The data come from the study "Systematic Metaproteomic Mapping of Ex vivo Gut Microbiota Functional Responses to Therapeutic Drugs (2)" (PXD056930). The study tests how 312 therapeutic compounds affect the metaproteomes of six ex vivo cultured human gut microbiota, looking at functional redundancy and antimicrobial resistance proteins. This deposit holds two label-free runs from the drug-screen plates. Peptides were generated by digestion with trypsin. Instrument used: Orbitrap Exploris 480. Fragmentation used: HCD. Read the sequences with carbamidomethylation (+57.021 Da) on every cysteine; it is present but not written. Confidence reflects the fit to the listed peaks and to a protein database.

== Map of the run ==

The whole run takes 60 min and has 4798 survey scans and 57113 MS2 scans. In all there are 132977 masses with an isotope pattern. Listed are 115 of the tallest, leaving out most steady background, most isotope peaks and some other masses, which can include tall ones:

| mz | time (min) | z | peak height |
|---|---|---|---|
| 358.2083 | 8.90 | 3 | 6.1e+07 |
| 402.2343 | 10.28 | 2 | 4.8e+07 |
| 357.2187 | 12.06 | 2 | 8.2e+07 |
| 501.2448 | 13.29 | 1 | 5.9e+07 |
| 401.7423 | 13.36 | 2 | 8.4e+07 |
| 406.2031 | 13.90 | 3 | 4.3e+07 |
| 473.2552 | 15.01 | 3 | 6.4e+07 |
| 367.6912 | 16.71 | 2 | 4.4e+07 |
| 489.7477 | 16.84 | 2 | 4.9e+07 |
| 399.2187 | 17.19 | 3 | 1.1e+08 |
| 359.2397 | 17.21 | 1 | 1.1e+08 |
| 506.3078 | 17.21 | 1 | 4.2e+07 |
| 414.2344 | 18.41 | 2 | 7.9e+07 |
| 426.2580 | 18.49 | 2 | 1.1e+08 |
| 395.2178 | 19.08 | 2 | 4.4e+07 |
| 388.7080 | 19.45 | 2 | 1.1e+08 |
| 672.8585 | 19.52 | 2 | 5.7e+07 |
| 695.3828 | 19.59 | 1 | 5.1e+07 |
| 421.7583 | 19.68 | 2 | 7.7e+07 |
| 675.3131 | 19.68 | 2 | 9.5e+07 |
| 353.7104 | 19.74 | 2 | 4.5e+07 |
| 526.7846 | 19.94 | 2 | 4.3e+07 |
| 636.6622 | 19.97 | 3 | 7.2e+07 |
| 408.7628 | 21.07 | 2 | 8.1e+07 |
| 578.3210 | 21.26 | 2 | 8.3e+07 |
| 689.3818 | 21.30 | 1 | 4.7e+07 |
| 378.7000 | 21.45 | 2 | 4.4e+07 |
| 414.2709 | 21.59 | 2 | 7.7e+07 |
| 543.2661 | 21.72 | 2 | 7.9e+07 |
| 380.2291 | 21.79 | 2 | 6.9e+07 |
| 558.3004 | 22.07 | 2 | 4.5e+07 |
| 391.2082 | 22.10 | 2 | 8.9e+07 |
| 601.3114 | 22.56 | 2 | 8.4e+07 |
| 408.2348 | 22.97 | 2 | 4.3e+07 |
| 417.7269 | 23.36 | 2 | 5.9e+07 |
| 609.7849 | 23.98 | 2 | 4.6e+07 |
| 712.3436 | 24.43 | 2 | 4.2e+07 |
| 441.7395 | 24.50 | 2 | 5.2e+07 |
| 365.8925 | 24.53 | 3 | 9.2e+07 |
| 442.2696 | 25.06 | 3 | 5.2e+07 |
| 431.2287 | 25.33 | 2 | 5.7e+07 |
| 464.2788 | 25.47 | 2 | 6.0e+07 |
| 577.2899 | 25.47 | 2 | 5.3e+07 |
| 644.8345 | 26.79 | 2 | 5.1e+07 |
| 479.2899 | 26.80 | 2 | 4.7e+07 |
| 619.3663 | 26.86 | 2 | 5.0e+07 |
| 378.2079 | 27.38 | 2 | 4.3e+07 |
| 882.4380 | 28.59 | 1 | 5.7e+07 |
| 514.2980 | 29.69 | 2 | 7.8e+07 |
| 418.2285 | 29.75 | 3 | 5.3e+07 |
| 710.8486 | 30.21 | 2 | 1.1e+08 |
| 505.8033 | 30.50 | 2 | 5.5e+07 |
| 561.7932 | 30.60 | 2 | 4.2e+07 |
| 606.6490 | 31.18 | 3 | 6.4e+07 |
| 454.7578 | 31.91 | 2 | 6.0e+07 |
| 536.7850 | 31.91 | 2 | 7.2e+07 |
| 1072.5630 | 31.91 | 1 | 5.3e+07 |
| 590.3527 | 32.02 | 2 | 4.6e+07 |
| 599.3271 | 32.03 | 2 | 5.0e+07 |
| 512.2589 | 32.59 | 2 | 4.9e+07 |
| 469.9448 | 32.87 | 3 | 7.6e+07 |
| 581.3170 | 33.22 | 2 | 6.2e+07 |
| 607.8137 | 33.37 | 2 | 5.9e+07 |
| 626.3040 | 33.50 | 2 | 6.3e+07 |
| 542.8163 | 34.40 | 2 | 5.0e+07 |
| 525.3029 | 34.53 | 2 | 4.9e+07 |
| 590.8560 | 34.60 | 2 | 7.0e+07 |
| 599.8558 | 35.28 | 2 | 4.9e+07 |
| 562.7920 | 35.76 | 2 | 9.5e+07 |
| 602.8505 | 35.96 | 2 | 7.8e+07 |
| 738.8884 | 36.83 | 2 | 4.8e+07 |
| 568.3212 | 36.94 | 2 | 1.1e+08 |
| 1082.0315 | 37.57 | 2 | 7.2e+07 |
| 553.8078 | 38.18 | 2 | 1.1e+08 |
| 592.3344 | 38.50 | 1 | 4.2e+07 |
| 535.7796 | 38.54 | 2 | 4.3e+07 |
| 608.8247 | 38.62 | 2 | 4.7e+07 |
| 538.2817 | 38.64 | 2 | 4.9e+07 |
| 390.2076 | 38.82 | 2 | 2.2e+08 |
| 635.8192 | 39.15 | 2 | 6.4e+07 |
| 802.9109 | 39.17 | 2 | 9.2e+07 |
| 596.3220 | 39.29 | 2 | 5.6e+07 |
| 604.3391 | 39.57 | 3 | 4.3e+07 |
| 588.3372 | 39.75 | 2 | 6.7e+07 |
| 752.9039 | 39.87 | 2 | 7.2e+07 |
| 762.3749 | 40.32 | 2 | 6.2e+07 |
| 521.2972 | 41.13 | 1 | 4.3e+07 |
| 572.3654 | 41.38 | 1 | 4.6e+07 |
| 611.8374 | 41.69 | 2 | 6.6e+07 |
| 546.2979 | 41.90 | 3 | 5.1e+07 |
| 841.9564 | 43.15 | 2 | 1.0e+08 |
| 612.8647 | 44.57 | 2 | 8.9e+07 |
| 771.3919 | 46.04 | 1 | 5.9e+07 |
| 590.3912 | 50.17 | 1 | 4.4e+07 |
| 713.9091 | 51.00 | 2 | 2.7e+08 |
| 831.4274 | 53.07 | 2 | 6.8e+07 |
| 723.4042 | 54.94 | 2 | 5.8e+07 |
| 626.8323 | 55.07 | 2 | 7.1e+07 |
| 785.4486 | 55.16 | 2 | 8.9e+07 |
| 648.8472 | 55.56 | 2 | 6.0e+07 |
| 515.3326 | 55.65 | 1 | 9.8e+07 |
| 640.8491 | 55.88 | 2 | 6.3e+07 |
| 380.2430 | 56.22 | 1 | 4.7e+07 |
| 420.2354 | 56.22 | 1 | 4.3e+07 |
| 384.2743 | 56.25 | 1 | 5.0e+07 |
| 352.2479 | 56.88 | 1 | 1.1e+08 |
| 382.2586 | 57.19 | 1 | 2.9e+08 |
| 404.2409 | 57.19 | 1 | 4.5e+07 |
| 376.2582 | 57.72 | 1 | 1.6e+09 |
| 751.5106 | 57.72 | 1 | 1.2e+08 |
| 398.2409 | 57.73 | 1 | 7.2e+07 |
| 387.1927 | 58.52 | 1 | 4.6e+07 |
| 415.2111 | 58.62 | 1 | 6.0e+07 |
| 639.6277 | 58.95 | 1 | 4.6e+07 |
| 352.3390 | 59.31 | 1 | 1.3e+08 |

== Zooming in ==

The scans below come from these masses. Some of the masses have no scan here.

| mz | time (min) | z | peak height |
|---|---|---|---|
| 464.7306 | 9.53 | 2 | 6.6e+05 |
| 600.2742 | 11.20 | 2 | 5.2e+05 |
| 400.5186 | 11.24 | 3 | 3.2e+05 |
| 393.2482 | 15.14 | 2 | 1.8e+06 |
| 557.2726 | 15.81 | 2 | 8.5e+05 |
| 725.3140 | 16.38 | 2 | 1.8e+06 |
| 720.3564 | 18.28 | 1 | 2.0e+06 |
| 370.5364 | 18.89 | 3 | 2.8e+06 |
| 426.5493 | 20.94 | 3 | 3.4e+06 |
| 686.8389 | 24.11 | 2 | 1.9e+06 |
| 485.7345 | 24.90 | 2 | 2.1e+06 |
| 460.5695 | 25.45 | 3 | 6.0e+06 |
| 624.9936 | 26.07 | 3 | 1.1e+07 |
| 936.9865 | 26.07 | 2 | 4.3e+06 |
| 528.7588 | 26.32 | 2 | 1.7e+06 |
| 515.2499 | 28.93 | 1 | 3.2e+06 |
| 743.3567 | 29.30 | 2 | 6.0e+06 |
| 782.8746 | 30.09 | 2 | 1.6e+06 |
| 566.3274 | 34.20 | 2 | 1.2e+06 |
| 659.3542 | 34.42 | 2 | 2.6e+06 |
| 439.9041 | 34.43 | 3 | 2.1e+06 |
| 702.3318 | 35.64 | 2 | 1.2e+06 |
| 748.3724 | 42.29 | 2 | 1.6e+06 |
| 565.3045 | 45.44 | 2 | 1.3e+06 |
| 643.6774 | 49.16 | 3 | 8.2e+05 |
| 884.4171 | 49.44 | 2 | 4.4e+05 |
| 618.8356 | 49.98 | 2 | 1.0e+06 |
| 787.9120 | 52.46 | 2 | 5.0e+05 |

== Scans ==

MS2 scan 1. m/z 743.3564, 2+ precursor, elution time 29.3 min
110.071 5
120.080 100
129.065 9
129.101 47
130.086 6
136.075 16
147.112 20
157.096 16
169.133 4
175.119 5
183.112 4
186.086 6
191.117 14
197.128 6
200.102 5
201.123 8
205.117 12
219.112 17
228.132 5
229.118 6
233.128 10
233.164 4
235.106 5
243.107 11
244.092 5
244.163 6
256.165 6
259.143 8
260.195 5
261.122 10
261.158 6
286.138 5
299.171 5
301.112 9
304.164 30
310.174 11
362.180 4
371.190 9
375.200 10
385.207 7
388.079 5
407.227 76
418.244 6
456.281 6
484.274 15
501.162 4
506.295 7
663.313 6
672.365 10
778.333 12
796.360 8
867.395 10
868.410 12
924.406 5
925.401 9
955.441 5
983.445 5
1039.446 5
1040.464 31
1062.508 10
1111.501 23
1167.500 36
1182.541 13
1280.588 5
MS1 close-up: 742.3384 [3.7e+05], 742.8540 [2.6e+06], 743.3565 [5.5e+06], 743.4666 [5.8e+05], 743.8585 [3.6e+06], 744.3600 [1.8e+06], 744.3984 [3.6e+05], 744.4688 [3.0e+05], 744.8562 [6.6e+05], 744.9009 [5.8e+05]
Best match: GVFAAGDCTTVPYK
ID confidence: high
Other possibilities: none close
Fragment matches:
  120.080 imm F
  129.065 internal-AG
  129.101 a2+
  130.086 y1-NH3+
  136.075 imm Y
  147.112 y1+
  157.096 b2+
  169.133 internal-VP-CO
  183.112 internal-TV-H2O
  191.117 internal-FA-CO
  197.128 internal-VP
  200.102 internal-AAG
  201.123 internal-TV
  219.112 internal-FA
  233.128 internal-PY-CO
  244.092 internal-AGD
  261.122 internal-PY
  304.164 b3+
  310.174 y2+
  375.200 b4+
  407.227 y3+
  506.295 y4+
  868.410 y7+
  983.445 y8+
  1040.464 y9+
  1111.501 y10+
  1182.541 y11+

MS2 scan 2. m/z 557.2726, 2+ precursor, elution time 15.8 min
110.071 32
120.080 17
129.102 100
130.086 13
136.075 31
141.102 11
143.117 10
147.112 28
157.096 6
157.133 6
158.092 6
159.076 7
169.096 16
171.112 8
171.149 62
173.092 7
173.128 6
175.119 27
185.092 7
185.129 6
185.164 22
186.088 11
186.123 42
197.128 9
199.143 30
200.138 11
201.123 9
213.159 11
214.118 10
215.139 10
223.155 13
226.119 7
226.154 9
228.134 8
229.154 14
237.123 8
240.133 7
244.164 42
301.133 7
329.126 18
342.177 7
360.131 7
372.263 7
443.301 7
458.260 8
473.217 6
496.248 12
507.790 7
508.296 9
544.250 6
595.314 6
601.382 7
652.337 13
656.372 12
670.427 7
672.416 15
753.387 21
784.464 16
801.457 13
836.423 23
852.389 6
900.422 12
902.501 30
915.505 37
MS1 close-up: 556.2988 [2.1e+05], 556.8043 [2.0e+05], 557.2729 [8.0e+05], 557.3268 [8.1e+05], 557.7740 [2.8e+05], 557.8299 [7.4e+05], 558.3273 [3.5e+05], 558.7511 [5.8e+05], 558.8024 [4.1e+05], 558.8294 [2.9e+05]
Best match: NVM(+15.99)TGVYTGR
ID confidence: fairly high
Other possibilities: none close
Fragment matches:
  136.075 imm Y
  158.092 y1-NH3+
  175.119 y1+
  186.123 a2+
  214.118 b2+
  496.248 y4+
  595.314 y5+
  652.337 y6+
  753.387 y7+
  836.423 y8-CH4SO+
  900.422 y8+

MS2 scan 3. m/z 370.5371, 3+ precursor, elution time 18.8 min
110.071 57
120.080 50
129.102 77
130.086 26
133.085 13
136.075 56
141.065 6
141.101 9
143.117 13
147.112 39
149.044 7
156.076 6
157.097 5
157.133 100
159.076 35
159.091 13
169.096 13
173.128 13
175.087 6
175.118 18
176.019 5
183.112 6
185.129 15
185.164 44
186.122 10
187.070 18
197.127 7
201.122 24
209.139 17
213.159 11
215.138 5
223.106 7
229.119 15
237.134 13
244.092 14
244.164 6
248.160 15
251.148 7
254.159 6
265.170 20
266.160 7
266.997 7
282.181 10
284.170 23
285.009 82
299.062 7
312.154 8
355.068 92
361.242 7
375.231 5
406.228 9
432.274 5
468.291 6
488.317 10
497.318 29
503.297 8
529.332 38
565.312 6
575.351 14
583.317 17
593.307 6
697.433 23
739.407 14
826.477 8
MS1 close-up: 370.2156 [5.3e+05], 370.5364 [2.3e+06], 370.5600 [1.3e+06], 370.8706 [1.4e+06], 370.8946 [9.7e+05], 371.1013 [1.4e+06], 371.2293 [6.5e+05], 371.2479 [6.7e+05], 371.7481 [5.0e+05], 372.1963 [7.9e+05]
Best match: AIDAGVDAIHK
ID confidence: high
Other possibilities: none close
Fragment matches:
  110.071 imm H
  129.102 y1-H2O+
  130.086 y1-NH3+
  147.112 y1+
  157.133 a2+
  185.129 b2+
  244.092 internal-DAG
  266.160 y2-H2O+
  284.170 y2+
  468.291 y4+
  565.312 y5-H2O+
  583.317 y5+
  739.407 y7+

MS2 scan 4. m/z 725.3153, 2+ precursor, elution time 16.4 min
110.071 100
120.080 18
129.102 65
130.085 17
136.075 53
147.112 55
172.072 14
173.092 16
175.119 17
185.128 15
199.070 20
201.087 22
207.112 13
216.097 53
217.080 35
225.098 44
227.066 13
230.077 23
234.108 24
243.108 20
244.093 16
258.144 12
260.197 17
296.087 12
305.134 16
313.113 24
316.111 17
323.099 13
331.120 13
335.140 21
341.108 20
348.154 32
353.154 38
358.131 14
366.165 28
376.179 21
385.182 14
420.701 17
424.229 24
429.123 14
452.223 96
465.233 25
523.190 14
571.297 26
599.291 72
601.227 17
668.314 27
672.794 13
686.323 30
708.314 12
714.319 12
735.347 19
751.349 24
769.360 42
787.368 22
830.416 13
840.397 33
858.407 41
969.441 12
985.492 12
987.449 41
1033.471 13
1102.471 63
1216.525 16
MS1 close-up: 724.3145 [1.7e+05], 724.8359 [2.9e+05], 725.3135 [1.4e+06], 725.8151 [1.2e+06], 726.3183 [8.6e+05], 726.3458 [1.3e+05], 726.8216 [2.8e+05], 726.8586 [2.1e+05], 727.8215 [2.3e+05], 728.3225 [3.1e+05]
Best match: HSQVFSTAEDNQS
ID confidence: high
Other possibilities: none close
Fragment matches:
  110.071 imm H
  120.080 imm F
  173.092 internal-TA
  201.087 internal-AE
  216.097 y2-H2O+
  217.080 y2-NH3+
  225.098 b2+
  230.077 internal-DN
  234.108 y2+
  243.108 internal-NQ
  316.111 internal-AED
  331.120 y3-NH3+
  335.140 b3-H2O+
  348.154 y3+
  353.154 b3+
  385.182 b7-H2O++
  420.701 b8-H2O++
  424.229 a4+
  452.223 b4+
  571.297 a5+
  599.291 b5+
  668.314 b6-H2O+
  672.794 b12++
  686.323 b6+
  769.360 b7-H2O+
  787.368 b7+
  830.416 a8+
  840.397 b8-H2O+
  858.407 b8+
  969.441 b9-H2O+
  987.449 b9+
  1102.471 b10+
  1216.525 b11+

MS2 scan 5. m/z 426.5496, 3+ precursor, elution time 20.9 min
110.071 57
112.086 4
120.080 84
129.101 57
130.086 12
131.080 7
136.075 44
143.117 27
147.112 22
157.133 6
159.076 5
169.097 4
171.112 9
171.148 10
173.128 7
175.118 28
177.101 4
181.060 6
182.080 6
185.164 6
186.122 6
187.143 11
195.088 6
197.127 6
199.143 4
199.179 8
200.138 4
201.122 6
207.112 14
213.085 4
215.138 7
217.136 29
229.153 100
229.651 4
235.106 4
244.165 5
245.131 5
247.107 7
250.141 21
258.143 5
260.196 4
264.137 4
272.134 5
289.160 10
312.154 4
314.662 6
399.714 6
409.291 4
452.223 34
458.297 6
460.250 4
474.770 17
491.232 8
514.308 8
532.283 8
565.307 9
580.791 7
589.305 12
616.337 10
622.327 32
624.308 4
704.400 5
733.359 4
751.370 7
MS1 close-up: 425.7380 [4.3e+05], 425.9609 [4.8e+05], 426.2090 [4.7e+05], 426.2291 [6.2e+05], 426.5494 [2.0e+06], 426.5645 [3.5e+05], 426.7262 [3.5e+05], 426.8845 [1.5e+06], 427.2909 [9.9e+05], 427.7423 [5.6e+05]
Best match: HGKGFEGLYNR
ID confidence: high
Other possibilities: none close
Fragment matches:
  110.071 imm H
  112.086 imm R-NH3
  120.080 imm F
  136.075 imm Y
  175.118 y1+
  195.088 b2+
  264.137 b5++
  272.134 y2-NH3+
  289.160 y2+
  452.223 y3+
  565.307 y4+
  622.327 y5+
  733.359 y6-H2O+
  751.370 y6+

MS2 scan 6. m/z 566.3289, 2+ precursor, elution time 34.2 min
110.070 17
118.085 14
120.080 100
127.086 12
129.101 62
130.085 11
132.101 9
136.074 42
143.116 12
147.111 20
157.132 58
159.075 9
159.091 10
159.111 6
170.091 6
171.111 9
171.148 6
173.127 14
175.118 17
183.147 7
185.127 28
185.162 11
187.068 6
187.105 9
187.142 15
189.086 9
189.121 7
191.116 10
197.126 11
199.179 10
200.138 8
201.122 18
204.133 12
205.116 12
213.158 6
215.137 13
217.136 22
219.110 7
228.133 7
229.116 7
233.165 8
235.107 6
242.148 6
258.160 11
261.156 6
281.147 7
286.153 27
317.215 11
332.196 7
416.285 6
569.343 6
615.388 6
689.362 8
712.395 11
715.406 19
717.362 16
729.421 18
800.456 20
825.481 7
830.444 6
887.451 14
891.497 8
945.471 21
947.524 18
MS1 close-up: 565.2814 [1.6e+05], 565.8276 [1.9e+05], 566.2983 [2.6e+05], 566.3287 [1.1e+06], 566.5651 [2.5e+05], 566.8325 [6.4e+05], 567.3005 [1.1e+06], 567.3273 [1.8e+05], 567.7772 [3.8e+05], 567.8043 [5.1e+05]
Best match: ALFANAQVLGK
ID confidence: high
Other possibilities: none close
Fragment matches:
  120.080 imm F
  129.101 y1-H2O+
  130.085 y1-NH3+
  147.111 y1+
  157.132 a2+
  185.127 b2+
  187.105 y2-NH3+
  204.133 y2+
  317.215 y3+
  332.196 b3+
  416.285 y4+
  712.395 y7-NH3+
  729.421 y7+
  800.456 y8+
  947.524 y9+

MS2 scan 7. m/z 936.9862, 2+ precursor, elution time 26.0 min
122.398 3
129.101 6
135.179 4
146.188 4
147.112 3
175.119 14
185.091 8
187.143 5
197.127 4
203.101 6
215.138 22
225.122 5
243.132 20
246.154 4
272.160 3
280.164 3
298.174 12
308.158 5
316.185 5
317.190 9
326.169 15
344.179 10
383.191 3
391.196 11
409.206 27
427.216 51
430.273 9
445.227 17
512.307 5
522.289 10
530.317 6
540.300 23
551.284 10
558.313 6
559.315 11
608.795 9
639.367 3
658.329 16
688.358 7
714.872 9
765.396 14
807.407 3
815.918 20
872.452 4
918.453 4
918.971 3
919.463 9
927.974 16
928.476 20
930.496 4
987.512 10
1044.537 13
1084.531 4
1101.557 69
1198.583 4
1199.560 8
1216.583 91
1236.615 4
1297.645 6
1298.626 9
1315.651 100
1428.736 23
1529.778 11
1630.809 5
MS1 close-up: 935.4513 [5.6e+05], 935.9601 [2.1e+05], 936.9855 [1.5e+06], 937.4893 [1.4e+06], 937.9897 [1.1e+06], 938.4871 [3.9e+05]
Best match: ELTTIVDGGGNKEEIAAR
ID confidence: high
Other possibilities: none close
Fragment matches:
  175.119 y1+
  185.091 internal-TT-H2O
  203.101 internal-TT
  215.138 a2+
  225.122 b2-H2O+
  243.132 b2+
  246.154 y2+
  316.185 a3+
  317.190 y3+
  326.169 b3-H2O+
  344.179 b3+
  427.216 b4-H2O+
  430.273 y4+
  445.227 b4+
  530.317 a5+
  540.300 b5-H2O+
  551.284 y11++
  558.313 b5+
  559.315 y5+
  608.795 y12++
  639.367 b6-H2O+
  658.329 y13++
  688.358 y6+
  714.872 y14++
  765.396 y15++
  807.407 y16-NH3++
  815.918 y16++
  872.452 y17++
  927.974 prec-H2O++
  928.476 prec-NH3++
  930.496 y8+
  987.512 y9+
  1044.537 y10+
  1084.531 y11-NH3+
  1101.557 y11+
  1198.583 y12-H2O+
  1199.560 y12-NH3+
  1216.583 y12+
  1297.645 y13-H2O+
  1298.626 y13-NH3+
  1315.651 y13+
  1428.736 y14+
  1529.778 y15+

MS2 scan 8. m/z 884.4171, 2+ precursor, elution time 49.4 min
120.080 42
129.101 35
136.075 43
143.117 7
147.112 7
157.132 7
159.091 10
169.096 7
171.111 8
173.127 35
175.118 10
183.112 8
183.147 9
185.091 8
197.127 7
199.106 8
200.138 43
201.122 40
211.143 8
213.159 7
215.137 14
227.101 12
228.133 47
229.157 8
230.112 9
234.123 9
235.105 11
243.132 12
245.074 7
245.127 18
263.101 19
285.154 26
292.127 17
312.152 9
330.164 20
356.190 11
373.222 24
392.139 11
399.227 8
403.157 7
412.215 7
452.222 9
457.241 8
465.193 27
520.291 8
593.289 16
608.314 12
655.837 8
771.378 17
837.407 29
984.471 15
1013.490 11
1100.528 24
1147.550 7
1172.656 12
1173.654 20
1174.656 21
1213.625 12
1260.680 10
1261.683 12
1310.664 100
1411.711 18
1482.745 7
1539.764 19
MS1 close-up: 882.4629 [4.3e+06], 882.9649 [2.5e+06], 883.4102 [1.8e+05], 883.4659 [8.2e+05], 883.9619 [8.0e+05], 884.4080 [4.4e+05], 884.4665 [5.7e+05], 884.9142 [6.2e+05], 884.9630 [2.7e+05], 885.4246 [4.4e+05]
Best match: SLEYQYFPFKPEGY
ID confidence: high
Other possibilities: none close
Fragment matches:
  120.080 imm F
  136.075 imm Y
  173.127 a2+
  183.112 b2-H2O+
  201.122 b2+
  312.152 b3-H2O+
  330.164 b3+
  373.222 internal-PFK
  412.215 internal-KPEG
  465.193 y4+
  520.291 internal-FPFK
  593.289 y5+
  837.407 y7+
  984.471 y8+
  1147.550 y9+

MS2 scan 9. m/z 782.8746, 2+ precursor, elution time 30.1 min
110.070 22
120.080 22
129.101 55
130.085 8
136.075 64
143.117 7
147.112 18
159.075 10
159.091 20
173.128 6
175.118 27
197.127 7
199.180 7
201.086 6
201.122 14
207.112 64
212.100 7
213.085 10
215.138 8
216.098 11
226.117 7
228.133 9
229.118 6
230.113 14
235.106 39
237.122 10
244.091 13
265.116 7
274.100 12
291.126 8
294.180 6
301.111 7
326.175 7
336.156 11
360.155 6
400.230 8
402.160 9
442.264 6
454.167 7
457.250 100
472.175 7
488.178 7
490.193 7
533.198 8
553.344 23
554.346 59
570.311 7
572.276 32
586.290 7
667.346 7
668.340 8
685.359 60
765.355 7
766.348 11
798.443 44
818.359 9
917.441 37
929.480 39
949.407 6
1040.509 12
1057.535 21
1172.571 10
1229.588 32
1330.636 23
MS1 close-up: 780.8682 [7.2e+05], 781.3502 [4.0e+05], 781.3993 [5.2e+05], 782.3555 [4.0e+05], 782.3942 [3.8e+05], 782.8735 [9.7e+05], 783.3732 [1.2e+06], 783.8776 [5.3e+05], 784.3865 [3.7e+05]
Best match: AYTGDQMILDGPQR
ID confidence: high
Other possibilities: none close
Fragment matches:
  136.075 imm Y
  159.075 internal-TG
  175.118 y1+
  201.122 internal-LD-CO
  207.112 a2+
  216.098 internal-DQ-CO
  226.117 internal-PQ
  229.118 internal-LD
  235.106 b2+
  237.122 internal-YT-CO
  244.091 internal-DQ
  265.116 internal-YT
  274.100 internal-TGD
  301.111 internal-GDQ
  336.156 b3+
  400.230 y3+
  402.160 internal-TGDQ
  457.250 y4+
  490.193 b5-H2O+
  572.276 y5+
  667.346 y6-H2O+
  668.340 y6-NH3+
  685.359 y6+
  798.443 y7+
  929.480 y8+
  1040.509 y9-NH3+
  1057.535 y9+
  1172.571 y10+
  1229.588 y11+
  1330.636 y12+

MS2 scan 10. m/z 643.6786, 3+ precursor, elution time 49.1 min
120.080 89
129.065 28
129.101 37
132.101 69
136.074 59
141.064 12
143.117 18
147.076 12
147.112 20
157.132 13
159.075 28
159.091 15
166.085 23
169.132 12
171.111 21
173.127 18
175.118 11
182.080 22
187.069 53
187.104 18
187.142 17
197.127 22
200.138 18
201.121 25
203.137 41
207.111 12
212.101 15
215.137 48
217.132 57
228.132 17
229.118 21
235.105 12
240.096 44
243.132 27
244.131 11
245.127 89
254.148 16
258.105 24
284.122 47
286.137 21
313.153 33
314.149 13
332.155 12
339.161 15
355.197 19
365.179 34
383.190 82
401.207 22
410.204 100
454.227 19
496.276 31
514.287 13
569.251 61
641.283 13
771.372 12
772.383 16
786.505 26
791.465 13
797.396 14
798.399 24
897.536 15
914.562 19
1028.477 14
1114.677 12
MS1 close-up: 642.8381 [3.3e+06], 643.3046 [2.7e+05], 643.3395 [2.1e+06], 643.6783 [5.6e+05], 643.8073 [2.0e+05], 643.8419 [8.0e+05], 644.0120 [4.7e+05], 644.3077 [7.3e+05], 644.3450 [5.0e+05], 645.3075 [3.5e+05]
Best match: EQVEEEATVQGILDKIK
ID confidence: fairly high
Other possibilities: none close
Fragment matches:
  129.101 y1-H2O+
  147.112 y1+
  240.096 b2-H2O+
  258.105 b2+
  339.161 b3-H2O+
  786.505 y7+
  897.536 y8-NH3+
  914.562 y8+
  1114.677 y10+

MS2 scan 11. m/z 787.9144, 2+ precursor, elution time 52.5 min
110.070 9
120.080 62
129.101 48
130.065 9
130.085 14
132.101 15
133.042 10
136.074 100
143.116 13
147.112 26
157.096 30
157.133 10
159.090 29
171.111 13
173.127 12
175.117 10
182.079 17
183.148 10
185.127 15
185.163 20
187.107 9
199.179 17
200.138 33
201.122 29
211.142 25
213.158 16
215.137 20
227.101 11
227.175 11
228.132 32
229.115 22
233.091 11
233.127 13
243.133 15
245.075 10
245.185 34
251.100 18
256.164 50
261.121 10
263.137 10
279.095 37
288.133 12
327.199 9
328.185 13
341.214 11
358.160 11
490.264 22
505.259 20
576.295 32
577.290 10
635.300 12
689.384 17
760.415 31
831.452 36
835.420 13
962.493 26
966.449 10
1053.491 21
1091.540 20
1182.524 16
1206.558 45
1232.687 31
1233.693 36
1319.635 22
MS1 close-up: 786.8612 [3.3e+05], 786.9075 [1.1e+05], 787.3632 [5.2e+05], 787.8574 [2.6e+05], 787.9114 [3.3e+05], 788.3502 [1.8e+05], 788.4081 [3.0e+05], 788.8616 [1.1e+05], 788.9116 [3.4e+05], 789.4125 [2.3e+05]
Best match: GVVLDEMAAIAGDSVK
ID confidence: fairly high
Other possibilities: none close
Fragment matches:
  129.101 a2+
  130.085 y1-NH3+
  147.112 y1+
  157.096 b2+
  256.164 b3+
  327.199 internal-AAIA
  328.185 internal-VLD
  358.160 internal-LDE
  505.259 y5+
  576.295 y6+
  689.384 y7+
  760.415 y8+
  831.452 y9+
  962.493 y10+
  1091.540 y11+
  1206.558 y12+
  1319.635 y13+

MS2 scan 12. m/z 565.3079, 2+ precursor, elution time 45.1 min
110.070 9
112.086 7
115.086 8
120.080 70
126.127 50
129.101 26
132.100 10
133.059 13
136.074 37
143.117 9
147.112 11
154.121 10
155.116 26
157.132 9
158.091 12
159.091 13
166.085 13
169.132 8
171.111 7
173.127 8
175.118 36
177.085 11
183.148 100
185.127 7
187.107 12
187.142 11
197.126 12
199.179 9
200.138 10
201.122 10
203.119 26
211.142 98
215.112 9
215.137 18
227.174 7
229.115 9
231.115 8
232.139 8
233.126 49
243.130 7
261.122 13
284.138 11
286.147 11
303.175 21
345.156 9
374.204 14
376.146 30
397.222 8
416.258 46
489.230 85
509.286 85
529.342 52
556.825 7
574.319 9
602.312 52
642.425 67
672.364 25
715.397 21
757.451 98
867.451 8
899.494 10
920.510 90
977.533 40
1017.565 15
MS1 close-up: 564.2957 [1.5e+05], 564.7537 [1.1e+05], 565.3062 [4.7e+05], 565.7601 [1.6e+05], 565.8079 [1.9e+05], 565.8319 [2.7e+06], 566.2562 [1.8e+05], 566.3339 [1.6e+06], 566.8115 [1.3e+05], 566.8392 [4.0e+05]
Best match: VMNLPWIEK
ID confidence: very low
Other possibilities: none close
Fragment matches:
  129.101 y1-H2O+
  147.112 y1+
  159.091 imm W
  203.119 a2+
  231.115 b2+
  345.156 b3+
  672.364 y5+
  899.494 y7+

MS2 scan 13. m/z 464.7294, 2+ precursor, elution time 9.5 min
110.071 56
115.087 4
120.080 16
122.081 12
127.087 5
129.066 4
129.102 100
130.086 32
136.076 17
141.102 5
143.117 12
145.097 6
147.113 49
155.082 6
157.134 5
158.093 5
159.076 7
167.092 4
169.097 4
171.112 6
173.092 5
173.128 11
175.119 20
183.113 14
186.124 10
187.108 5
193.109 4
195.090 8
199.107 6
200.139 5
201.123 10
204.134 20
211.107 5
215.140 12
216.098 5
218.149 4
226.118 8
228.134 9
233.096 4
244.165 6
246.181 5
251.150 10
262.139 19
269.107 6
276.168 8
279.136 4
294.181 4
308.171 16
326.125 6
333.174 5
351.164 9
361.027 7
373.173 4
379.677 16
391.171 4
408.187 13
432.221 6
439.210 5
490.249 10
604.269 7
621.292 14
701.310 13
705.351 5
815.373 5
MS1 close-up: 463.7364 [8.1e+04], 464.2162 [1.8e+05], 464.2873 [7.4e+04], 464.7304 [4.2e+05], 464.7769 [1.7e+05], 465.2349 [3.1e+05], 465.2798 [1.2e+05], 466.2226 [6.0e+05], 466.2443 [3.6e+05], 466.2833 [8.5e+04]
Best match: LGHMVEDK
ID confidence: high
Other possibilities: none close
Fragment matches:
  110.071 imm H
  129.102 y1-H2O+
  130.086 y1-NH3+
  143.117 a2+
  147.113 y1+
  171.112 b2+
  211.107 b4-H2O++
  262.139 y2+
  308.171 b3+
  326.125 internal-GHM
  373.173 y3-H2O+
  379.677 y6++
  408.187 y7++
  439.210 b4+
  490.249 y4+
  604.269 y5-NH3+
  621.292 y5+
  815.373 y7+

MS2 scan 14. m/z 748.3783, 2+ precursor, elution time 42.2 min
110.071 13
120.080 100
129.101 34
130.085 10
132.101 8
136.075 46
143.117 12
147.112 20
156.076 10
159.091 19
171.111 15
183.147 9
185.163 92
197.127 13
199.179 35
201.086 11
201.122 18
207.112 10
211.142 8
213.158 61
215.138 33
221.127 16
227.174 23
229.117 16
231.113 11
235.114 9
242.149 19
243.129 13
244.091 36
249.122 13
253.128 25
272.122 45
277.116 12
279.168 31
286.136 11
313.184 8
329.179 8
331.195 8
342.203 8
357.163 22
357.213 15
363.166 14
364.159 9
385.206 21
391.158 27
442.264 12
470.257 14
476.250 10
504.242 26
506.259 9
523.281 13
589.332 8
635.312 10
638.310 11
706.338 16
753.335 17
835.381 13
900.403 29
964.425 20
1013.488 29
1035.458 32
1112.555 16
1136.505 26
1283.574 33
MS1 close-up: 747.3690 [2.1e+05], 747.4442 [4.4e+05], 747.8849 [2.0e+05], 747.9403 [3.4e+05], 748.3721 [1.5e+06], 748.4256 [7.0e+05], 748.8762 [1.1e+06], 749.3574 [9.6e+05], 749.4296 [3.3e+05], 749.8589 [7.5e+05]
Best match: IVFTAEEAEEMVK
ID confidence: fairly high
Other possibilities: none close
Fragment matches:
  120.080 imm F
  129.101 y1-H2O+
  130.085 y1-NH3+
  147.112 y1+
  185.163 a2+
  213.158 b2+
  506.259 y4+
  706.338 y6+
  835.381 y7+
  964.425 y8+
  1035.458 y9+
  1136.505 y10+
  1283.574 y11+

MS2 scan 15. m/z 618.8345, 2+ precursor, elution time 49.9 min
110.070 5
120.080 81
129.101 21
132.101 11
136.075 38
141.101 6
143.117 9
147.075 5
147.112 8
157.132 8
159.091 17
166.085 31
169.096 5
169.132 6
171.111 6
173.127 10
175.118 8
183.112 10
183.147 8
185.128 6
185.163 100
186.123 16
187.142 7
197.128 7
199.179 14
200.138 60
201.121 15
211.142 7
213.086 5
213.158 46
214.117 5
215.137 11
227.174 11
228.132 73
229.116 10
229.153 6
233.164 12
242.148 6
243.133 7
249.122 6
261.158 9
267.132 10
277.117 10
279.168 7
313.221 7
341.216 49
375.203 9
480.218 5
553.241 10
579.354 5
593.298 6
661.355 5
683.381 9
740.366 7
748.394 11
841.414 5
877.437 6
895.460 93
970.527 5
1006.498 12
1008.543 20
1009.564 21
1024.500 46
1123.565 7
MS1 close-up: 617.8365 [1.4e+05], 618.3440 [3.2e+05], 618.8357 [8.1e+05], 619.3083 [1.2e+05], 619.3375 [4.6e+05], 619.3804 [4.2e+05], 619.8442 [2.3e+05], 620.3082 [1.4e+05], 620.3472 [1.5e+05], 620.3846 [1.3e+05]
Best match: LVEPDRIFTF
ID confidence: high
Other possibilities: none close
Fragment matches:
  120.080 imm F
  166.085 y1+
  185.163 a2+
  201.121 internal-VE-CO
  213.086 internal-PD
  213.158 b2+
  229.116 internal-VE
  233.164 internal-IF-CO
  249.122 y2-H2O+
  261.158 internal-IF
  267.132 y2+
  683.381 y5+
  895.460 y7+
  970.527 b8+
  1006.498 y8-H2O+
  1024.500 y8+
  1123.565 y9+

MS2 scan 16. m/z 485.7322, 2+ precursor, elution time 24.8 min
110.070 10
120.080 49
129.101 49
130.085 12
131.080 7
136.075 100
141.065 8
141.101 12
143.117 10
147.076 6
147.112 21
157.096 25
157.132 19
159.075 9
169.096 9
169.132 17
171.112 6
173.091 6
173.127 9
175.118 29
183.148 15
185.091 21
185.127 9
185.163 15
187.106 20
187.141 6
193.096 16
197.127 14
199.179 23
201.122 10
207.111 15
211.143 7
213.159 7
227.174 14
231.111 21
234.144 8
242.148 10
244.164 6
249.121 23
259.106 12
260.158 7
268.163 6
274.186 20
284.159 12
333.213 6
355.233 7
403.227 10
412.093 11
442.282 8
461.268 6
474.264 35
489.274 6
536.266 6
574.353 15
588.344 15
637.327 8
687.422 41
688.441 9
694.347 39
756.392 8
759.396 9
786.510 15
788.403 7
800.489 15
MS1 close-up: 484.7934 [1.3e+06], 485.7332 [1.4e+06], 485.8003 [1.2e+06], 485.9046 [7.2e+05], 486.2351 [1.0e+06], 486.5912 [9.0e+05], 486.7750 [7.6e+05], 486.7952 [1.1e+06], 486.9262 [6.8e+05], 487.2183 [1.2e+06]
Best match: EFGYAEVR
ID confidence: high
Other possibilities: none close
Fragment matches:
  120.080 imm F
  136.075 imm Y
  175.118 y1+
  249.121 a2+
  259.106 b2-H2O+
  274.186 y2+
  403.227 y3+
  474.264 y4+
  637.327 y5+
  694.347 y6+
Another precursor seems to contribute: SPVILQVSK [z=2] - y1+ 147.112, b2+ 185.091, y2+ 234.144, b3+ 284.159, y3+ 333.213, y4+ 461.268, y5+ 574.353

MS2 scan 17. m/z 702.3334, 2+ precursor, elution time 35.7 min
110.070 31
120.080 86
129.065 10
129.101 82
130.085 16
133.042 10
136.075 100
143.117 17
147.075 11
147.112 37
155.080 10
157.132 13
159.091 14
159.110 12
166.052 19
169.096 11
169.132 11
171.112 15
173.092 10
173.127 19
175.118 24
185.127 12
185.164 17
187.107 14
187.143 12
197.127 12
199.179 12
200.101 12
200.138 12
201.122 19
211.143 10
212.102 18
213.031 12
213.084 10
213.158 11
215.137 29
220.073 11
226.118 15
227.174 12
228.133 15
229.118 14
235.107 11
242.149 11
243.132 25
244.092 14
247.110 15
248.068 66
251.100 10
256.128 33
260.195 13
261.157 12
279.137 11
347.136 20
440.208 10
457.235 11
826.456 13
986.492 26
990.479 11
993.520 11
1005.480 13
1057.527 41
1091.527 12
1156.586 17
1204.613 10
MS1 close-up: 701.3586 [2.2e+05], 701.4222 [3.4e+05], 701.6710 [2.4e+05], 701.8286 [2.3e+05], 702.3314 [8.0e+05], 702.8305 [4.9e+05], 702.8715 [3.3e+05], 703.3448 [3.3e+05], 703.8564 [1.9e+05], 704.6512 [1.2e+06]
Best match: SCVACGN(-17.03)DIALIK
ID confidence: medium
Other possibilities: none close
Fragment matches:
  129.101 y1-H2O+
  130.085 y1-NH3+
  133.042 imm C(cam)
  147.112 y1+
  220.073 a2+
  248.068 b2+
  260.195 y2+
  347.136 b3+
  826.456 y8+
  986.492 y9+
  1057.527 y10+
  1156.586 y11+

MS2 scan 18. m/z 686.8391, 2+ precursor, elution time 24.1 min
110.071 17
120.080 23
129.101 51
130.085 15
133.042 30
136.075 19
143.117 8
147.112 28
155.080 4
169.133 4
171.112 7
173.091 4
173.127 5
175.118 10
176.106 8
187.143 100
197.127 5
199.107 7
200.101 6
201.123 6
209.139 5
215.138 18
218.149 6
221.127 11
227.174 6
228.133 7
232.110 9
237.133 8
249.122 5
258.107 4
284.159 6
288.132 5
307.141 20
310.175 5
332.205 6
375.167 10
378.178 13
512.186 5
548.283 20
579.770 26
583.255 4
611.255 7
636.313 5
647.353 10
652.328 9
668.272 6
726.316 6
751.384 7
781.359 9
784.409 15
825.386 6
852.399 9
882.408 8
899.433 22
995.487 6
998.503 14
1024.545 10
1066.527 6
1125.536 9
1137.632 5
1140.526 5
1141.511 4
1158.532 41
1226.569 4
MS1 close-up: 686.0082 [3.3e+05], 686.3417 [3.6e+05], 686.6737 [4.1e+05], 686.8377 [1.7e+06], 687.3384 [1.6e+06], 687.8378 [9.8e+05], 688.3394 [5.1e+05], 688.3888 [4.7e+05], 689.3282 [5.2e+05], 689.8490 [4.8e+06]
Best match: TICVDHVGIACK
ID confidence: high
Other possibilities: none close
Fragment matches:
  110.071 imm H
  129.101 y1-H2O+
  130.085 y1-NH3+
  133.042 imm C(cam)
  143.117 internal-GI-CO
  147.112 y1+
  171.112 internal-GI
  187.143 a2+
  197.127 b2-H2O+
  209.139 internal-HV-CO
  215.138 b2+
  237.133 internal-HV
  307.141 y2+
  375.167 b3+
  378.178 y3+
  512.186 internal-CVDH
  548.283 y5+
  579.770 y10++
  636.313 y11++
  647.353 y6+
  726.316 b6+
  784.409 y7+
  825.386 b7+
  882.408 b8+
  899.433 y8+
  995.487 b9+
  998.503 y9+
  1066.527 b10+
  1140.526 y10-H2O+
  1141.511 y10-NH3+
  1158.532 y10+
  1226.569 b11+

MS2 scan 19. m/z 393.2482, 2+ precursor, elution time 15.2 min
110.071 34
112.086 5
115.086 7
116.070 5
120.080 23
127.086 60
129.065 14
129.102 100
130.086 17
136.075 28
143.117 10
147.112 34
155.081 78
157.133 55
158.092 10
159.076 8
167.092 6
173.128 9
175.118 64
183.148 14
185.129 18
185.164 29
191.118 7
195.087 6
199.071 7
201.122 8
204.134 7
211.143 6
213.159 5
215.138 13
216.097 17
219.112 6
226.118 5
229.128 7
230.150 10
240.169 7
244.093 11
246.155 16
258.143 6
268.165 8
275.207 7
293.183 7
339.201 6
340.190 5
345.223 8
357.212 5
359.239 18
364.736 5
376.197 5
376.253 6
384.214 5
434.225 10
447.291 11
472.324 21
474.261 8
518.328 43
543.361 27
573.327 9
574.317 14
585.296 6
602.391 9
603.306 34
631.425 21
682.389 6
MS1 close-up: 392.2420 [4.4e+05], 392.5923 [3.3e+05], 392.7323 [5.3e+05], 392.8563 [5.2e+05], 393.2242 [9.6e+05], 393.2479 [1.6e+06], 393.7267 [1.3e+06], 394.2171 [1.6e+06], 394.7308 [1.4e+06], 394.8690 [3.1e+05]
Best match: GPIAATKK
ID confidence: high
Other possibilities: none close
Fragment matches:
  127.086 a2+
  129.102 y1-H2O+
  130.086 y1-NH3+
  147.112 y1+
  155.081 b2+
  240.169 a3+
  268.165 b3+
  275.207 y2+
  339.201 b4+
  357.212 internal-IAAT
  364.736 y7++
  376.253 y3+
  447.291 y4+
  518.328 y5+

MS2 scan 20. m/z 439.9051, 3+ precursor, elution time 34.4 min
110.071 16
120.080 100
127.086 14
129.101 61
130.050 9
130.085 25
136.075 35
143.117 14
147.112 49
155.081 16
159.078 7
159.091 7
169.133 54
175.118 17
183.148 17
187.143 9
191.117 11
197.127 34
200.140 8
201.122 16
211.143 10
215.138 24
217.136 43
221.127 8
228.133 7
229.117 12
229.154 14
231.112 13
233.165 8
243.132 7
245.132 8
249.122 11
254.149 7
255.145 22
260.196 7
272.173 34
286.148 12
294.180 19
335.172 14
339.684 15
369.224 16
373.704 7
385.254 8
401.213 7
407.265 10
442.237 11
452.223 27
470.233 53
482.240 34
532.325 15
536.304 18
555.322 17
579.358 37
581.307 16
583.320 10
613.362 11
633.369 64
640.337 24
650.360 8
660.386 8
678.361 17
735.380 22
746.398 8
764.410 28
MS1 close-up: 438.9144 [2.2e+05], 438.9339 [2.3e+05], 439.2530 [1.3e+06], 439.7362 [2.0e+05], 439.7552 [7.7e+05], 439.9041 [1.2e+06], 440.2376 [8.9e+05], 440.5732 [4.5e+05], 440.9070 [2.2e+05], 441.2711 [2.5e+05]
Best match: REPSLGPVFGMK
ID confidence: high
Other possibilities: none close
Fragment matches:
  120.080 imm F
  129.101 y1-H2O+
  130.085 y1-NH3+
  147.112 y1+
  254.149 internal-GPV
  286.148 b2+
  335.172 y3+
  339.684 y6++
  401.213 internal-GPVF
  442.237 a4+
  452.223 b4-H2O+
  470.233 b4+
  482.240 y4+
  555.322 a5+
  581.307 y5+
  583.320 b5+
  640.337 b6+
  678.361 y6+
  735.380 y7+

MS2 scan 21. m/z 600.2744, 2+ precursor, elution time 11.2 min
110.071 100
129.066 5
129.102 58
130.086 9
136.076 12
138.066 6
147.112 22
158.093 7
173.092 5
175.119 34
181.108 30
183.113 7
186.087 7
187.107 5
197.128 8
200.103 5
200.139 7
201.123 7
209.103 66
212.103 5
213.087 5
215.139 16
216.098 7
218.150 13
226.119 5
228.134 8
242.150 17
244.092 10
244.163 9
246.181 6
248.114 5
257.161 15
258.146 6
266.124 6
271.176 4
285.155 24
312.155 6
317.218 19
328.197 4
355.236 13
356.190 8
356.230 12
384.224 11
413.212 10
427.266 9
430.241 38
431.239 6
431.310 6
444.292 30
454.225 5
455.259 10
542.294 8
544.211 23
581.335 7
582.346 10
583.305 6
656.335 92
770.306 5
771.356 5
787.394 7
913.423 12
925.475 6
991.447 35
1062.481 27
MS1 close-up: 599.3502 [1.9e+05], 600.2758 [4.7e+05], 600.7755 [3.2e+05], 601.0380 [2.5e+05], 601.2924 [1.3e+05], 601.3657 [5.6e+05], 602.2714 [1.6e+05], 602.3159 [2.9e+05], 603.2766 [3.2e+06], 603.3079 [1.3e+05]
Best match: HAGYDPEPGTR
ID confidence: high
Other possibilities: none close
Fragment matches:
  110.071 imm H
  129.066 internal-AG
  136.076 imm Y
  158.093 y1-NH3+
  175.119 y1+
  181.108 a2+
  209.103 b2+
  213.087 internal-DP
  248.114 b3-H2O+
  266.124 b3+
  413.212 y4-NH3+
  430.241 y4+
  544.211 b5+
  656.335 y6+
  770.306 b7+
  771.356 y7+
  991.447 y9+
  1062.481 y10+

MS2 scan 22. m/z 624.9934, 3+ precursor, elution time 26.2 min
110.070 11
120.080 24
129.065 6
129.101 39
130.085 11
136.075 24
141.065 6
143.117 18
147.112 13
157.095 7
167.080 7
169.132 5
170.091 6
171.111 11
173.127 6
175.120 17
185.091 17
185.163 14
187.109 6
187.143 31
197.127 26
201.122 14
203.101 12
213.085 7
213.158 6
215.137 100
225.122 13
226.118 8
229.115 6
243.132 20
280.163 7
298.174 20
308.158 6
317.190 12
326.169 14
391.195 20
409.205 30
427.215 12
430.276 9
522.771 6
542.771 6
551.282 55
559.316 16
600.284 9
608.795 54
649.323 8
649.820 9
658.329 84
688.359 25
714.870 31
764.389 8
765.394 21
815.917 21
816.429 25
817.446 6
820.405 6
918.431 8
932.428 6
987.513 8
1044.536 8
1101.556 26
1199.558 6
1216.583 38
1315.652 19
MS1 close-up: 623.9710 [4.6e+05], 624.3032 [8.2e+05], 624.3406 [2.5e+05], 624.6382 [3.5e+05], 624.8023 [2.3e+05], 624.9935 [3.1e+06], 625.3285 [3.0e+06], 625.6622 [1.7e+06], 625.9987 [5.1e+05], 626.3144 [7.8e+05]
The same neutral mass as scan 7, in a different charge state and at about the same time. Recurring here: that scan's y11++, y12+, y12++, y13+, y13++, y14++, y15++ and y16++.
Best match: ELTTIVDGGGNKEEIAAR
ID confidence: high
Other possibilities: none close
Fragment matches:
  175.120 y1+
  185.091 internal-TT-H2O
  185.163 internal-IV-CO
  203.101 internal-TT
  213.158 internal-IV
  215.137 a2+
  225.122 b2-H2O+
  243.132 b2+
  280.163 y5++
  317.190 y3+
  326.169 b3-H2O+
  427.215 b4-H2O+
  430.276 y4+
  522.771 y10++
  542.771 y11-NH3++
  551.282 y11++
  559.316 y5+
  600.284 y12-NH3++
  608.795 y12++
  649.820 y13-NH3++
  658.329 y13++
  688.359 y6+
  714.870 y14++
  765.394 y15++
  815.917 y16++
  987.513 y9+
  1044.536 y10+
  1101.556 y11+
  1199.558 y12-NH3+
  1216.583 y12+
  1315.652 y13+

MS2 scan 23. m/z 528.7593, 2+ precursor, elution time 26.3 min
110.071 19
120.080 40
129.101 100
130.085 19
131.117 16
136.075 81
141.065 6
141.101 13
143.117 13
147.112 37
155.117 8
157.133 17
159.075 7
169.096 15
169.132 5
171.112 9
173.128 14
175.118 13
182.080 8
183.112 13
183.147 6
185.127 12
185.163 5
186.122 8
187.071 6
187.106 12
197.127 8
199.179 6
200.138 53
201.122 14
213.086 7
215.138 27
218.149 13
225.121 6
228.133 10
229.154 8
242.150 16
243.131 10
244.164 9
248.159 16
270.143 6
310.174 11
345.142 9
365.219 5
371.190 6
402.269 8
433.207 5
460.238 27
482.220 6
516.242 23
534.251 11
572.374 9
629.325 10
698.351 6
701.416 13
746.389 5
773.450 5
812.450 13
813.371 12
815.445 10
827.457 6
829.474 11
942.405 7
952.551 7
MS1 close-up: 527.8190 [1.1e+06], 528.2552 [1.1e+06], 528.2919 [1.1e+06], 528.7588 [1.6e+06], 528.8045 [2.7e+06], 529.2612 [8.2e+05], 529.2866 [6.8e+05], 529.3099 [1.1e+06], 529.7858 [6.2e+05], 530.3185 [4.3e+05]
Best match: LEDMTTFAK picked at isotope +1
ID confidence: high
Other possibilities: none close
Fragment matches:
  120.080 imm F
  129.101 y1-H2O+
  130.085 y1-NH3+
  147.112 y1+
  200.138 y2-H2O+
  201.122 y2-NH3+
  215.138 a2+
  218.149 y2+
  225.121 b2-H2O+
  243.131 b2+
  365.219 y3+
  698.351 y6+
  813.371 y7+
  942.405 y8+

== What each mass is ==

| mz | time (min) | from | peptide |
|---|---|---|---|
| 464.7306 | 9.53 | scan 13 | LGHMVEDK |
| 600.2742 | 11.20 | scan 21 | HAGYDPEPGTR |
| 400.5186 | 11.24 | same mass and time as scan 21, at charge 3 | HAGYDPEPGTR |
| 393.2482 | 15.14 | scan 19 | GPIAATKK |
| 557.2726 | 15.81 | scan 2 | NVM(+15.99)TGVYTGR |
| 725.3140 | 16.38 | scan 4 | HSQVFSTAEDNQS |
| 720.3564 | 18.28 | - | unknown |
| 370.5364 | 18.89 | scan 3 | AIDAGVDAIHK |
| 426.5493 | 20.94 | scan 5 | HGKGFEGLYNR |
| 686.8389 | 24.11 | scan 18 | TICVDHVGIACK |
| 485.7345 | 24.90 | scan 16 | EFGYAEVR |
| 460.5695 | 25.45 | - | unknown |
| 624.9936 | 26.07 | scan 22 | ELTTIVDGGGNKEEIAAR |
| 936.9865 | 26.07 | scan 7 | ELTTIVDGGGNKEEIAAR |
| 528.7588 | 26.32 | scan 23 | LEDMTTFAK picked at isotope +1 |
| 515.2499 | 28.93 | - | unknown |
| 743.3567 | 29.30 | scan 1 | GVFAAGDCTTVPYK |
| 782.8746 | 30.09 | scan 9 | AYTGDQMILDGPQR |
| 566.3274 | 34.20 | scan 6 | ALFANAQVLGK |
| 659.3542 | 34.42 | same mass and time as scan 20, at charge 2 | REPSLGPVFGMK |
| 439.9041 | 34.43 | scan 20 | REPSLGPVFGMK |
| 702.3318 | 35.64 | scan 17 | SCVACGN(-17.03)DIALIK (uncertain) |
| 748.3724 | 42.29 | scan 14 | IVFTAEEAEEMVK |
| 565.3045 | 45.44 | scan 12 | VMNLPWIEK (only a guess) |
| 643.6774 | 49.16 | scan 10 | EQVEEEATVQGILDKIK |
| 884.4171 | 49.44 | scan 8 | SLEYQYFPFKPEGY |
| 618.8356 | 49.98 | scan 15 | LVEPDRIFTF |
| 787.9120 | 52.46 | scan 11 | GVVLDEMAAIAGDSVK |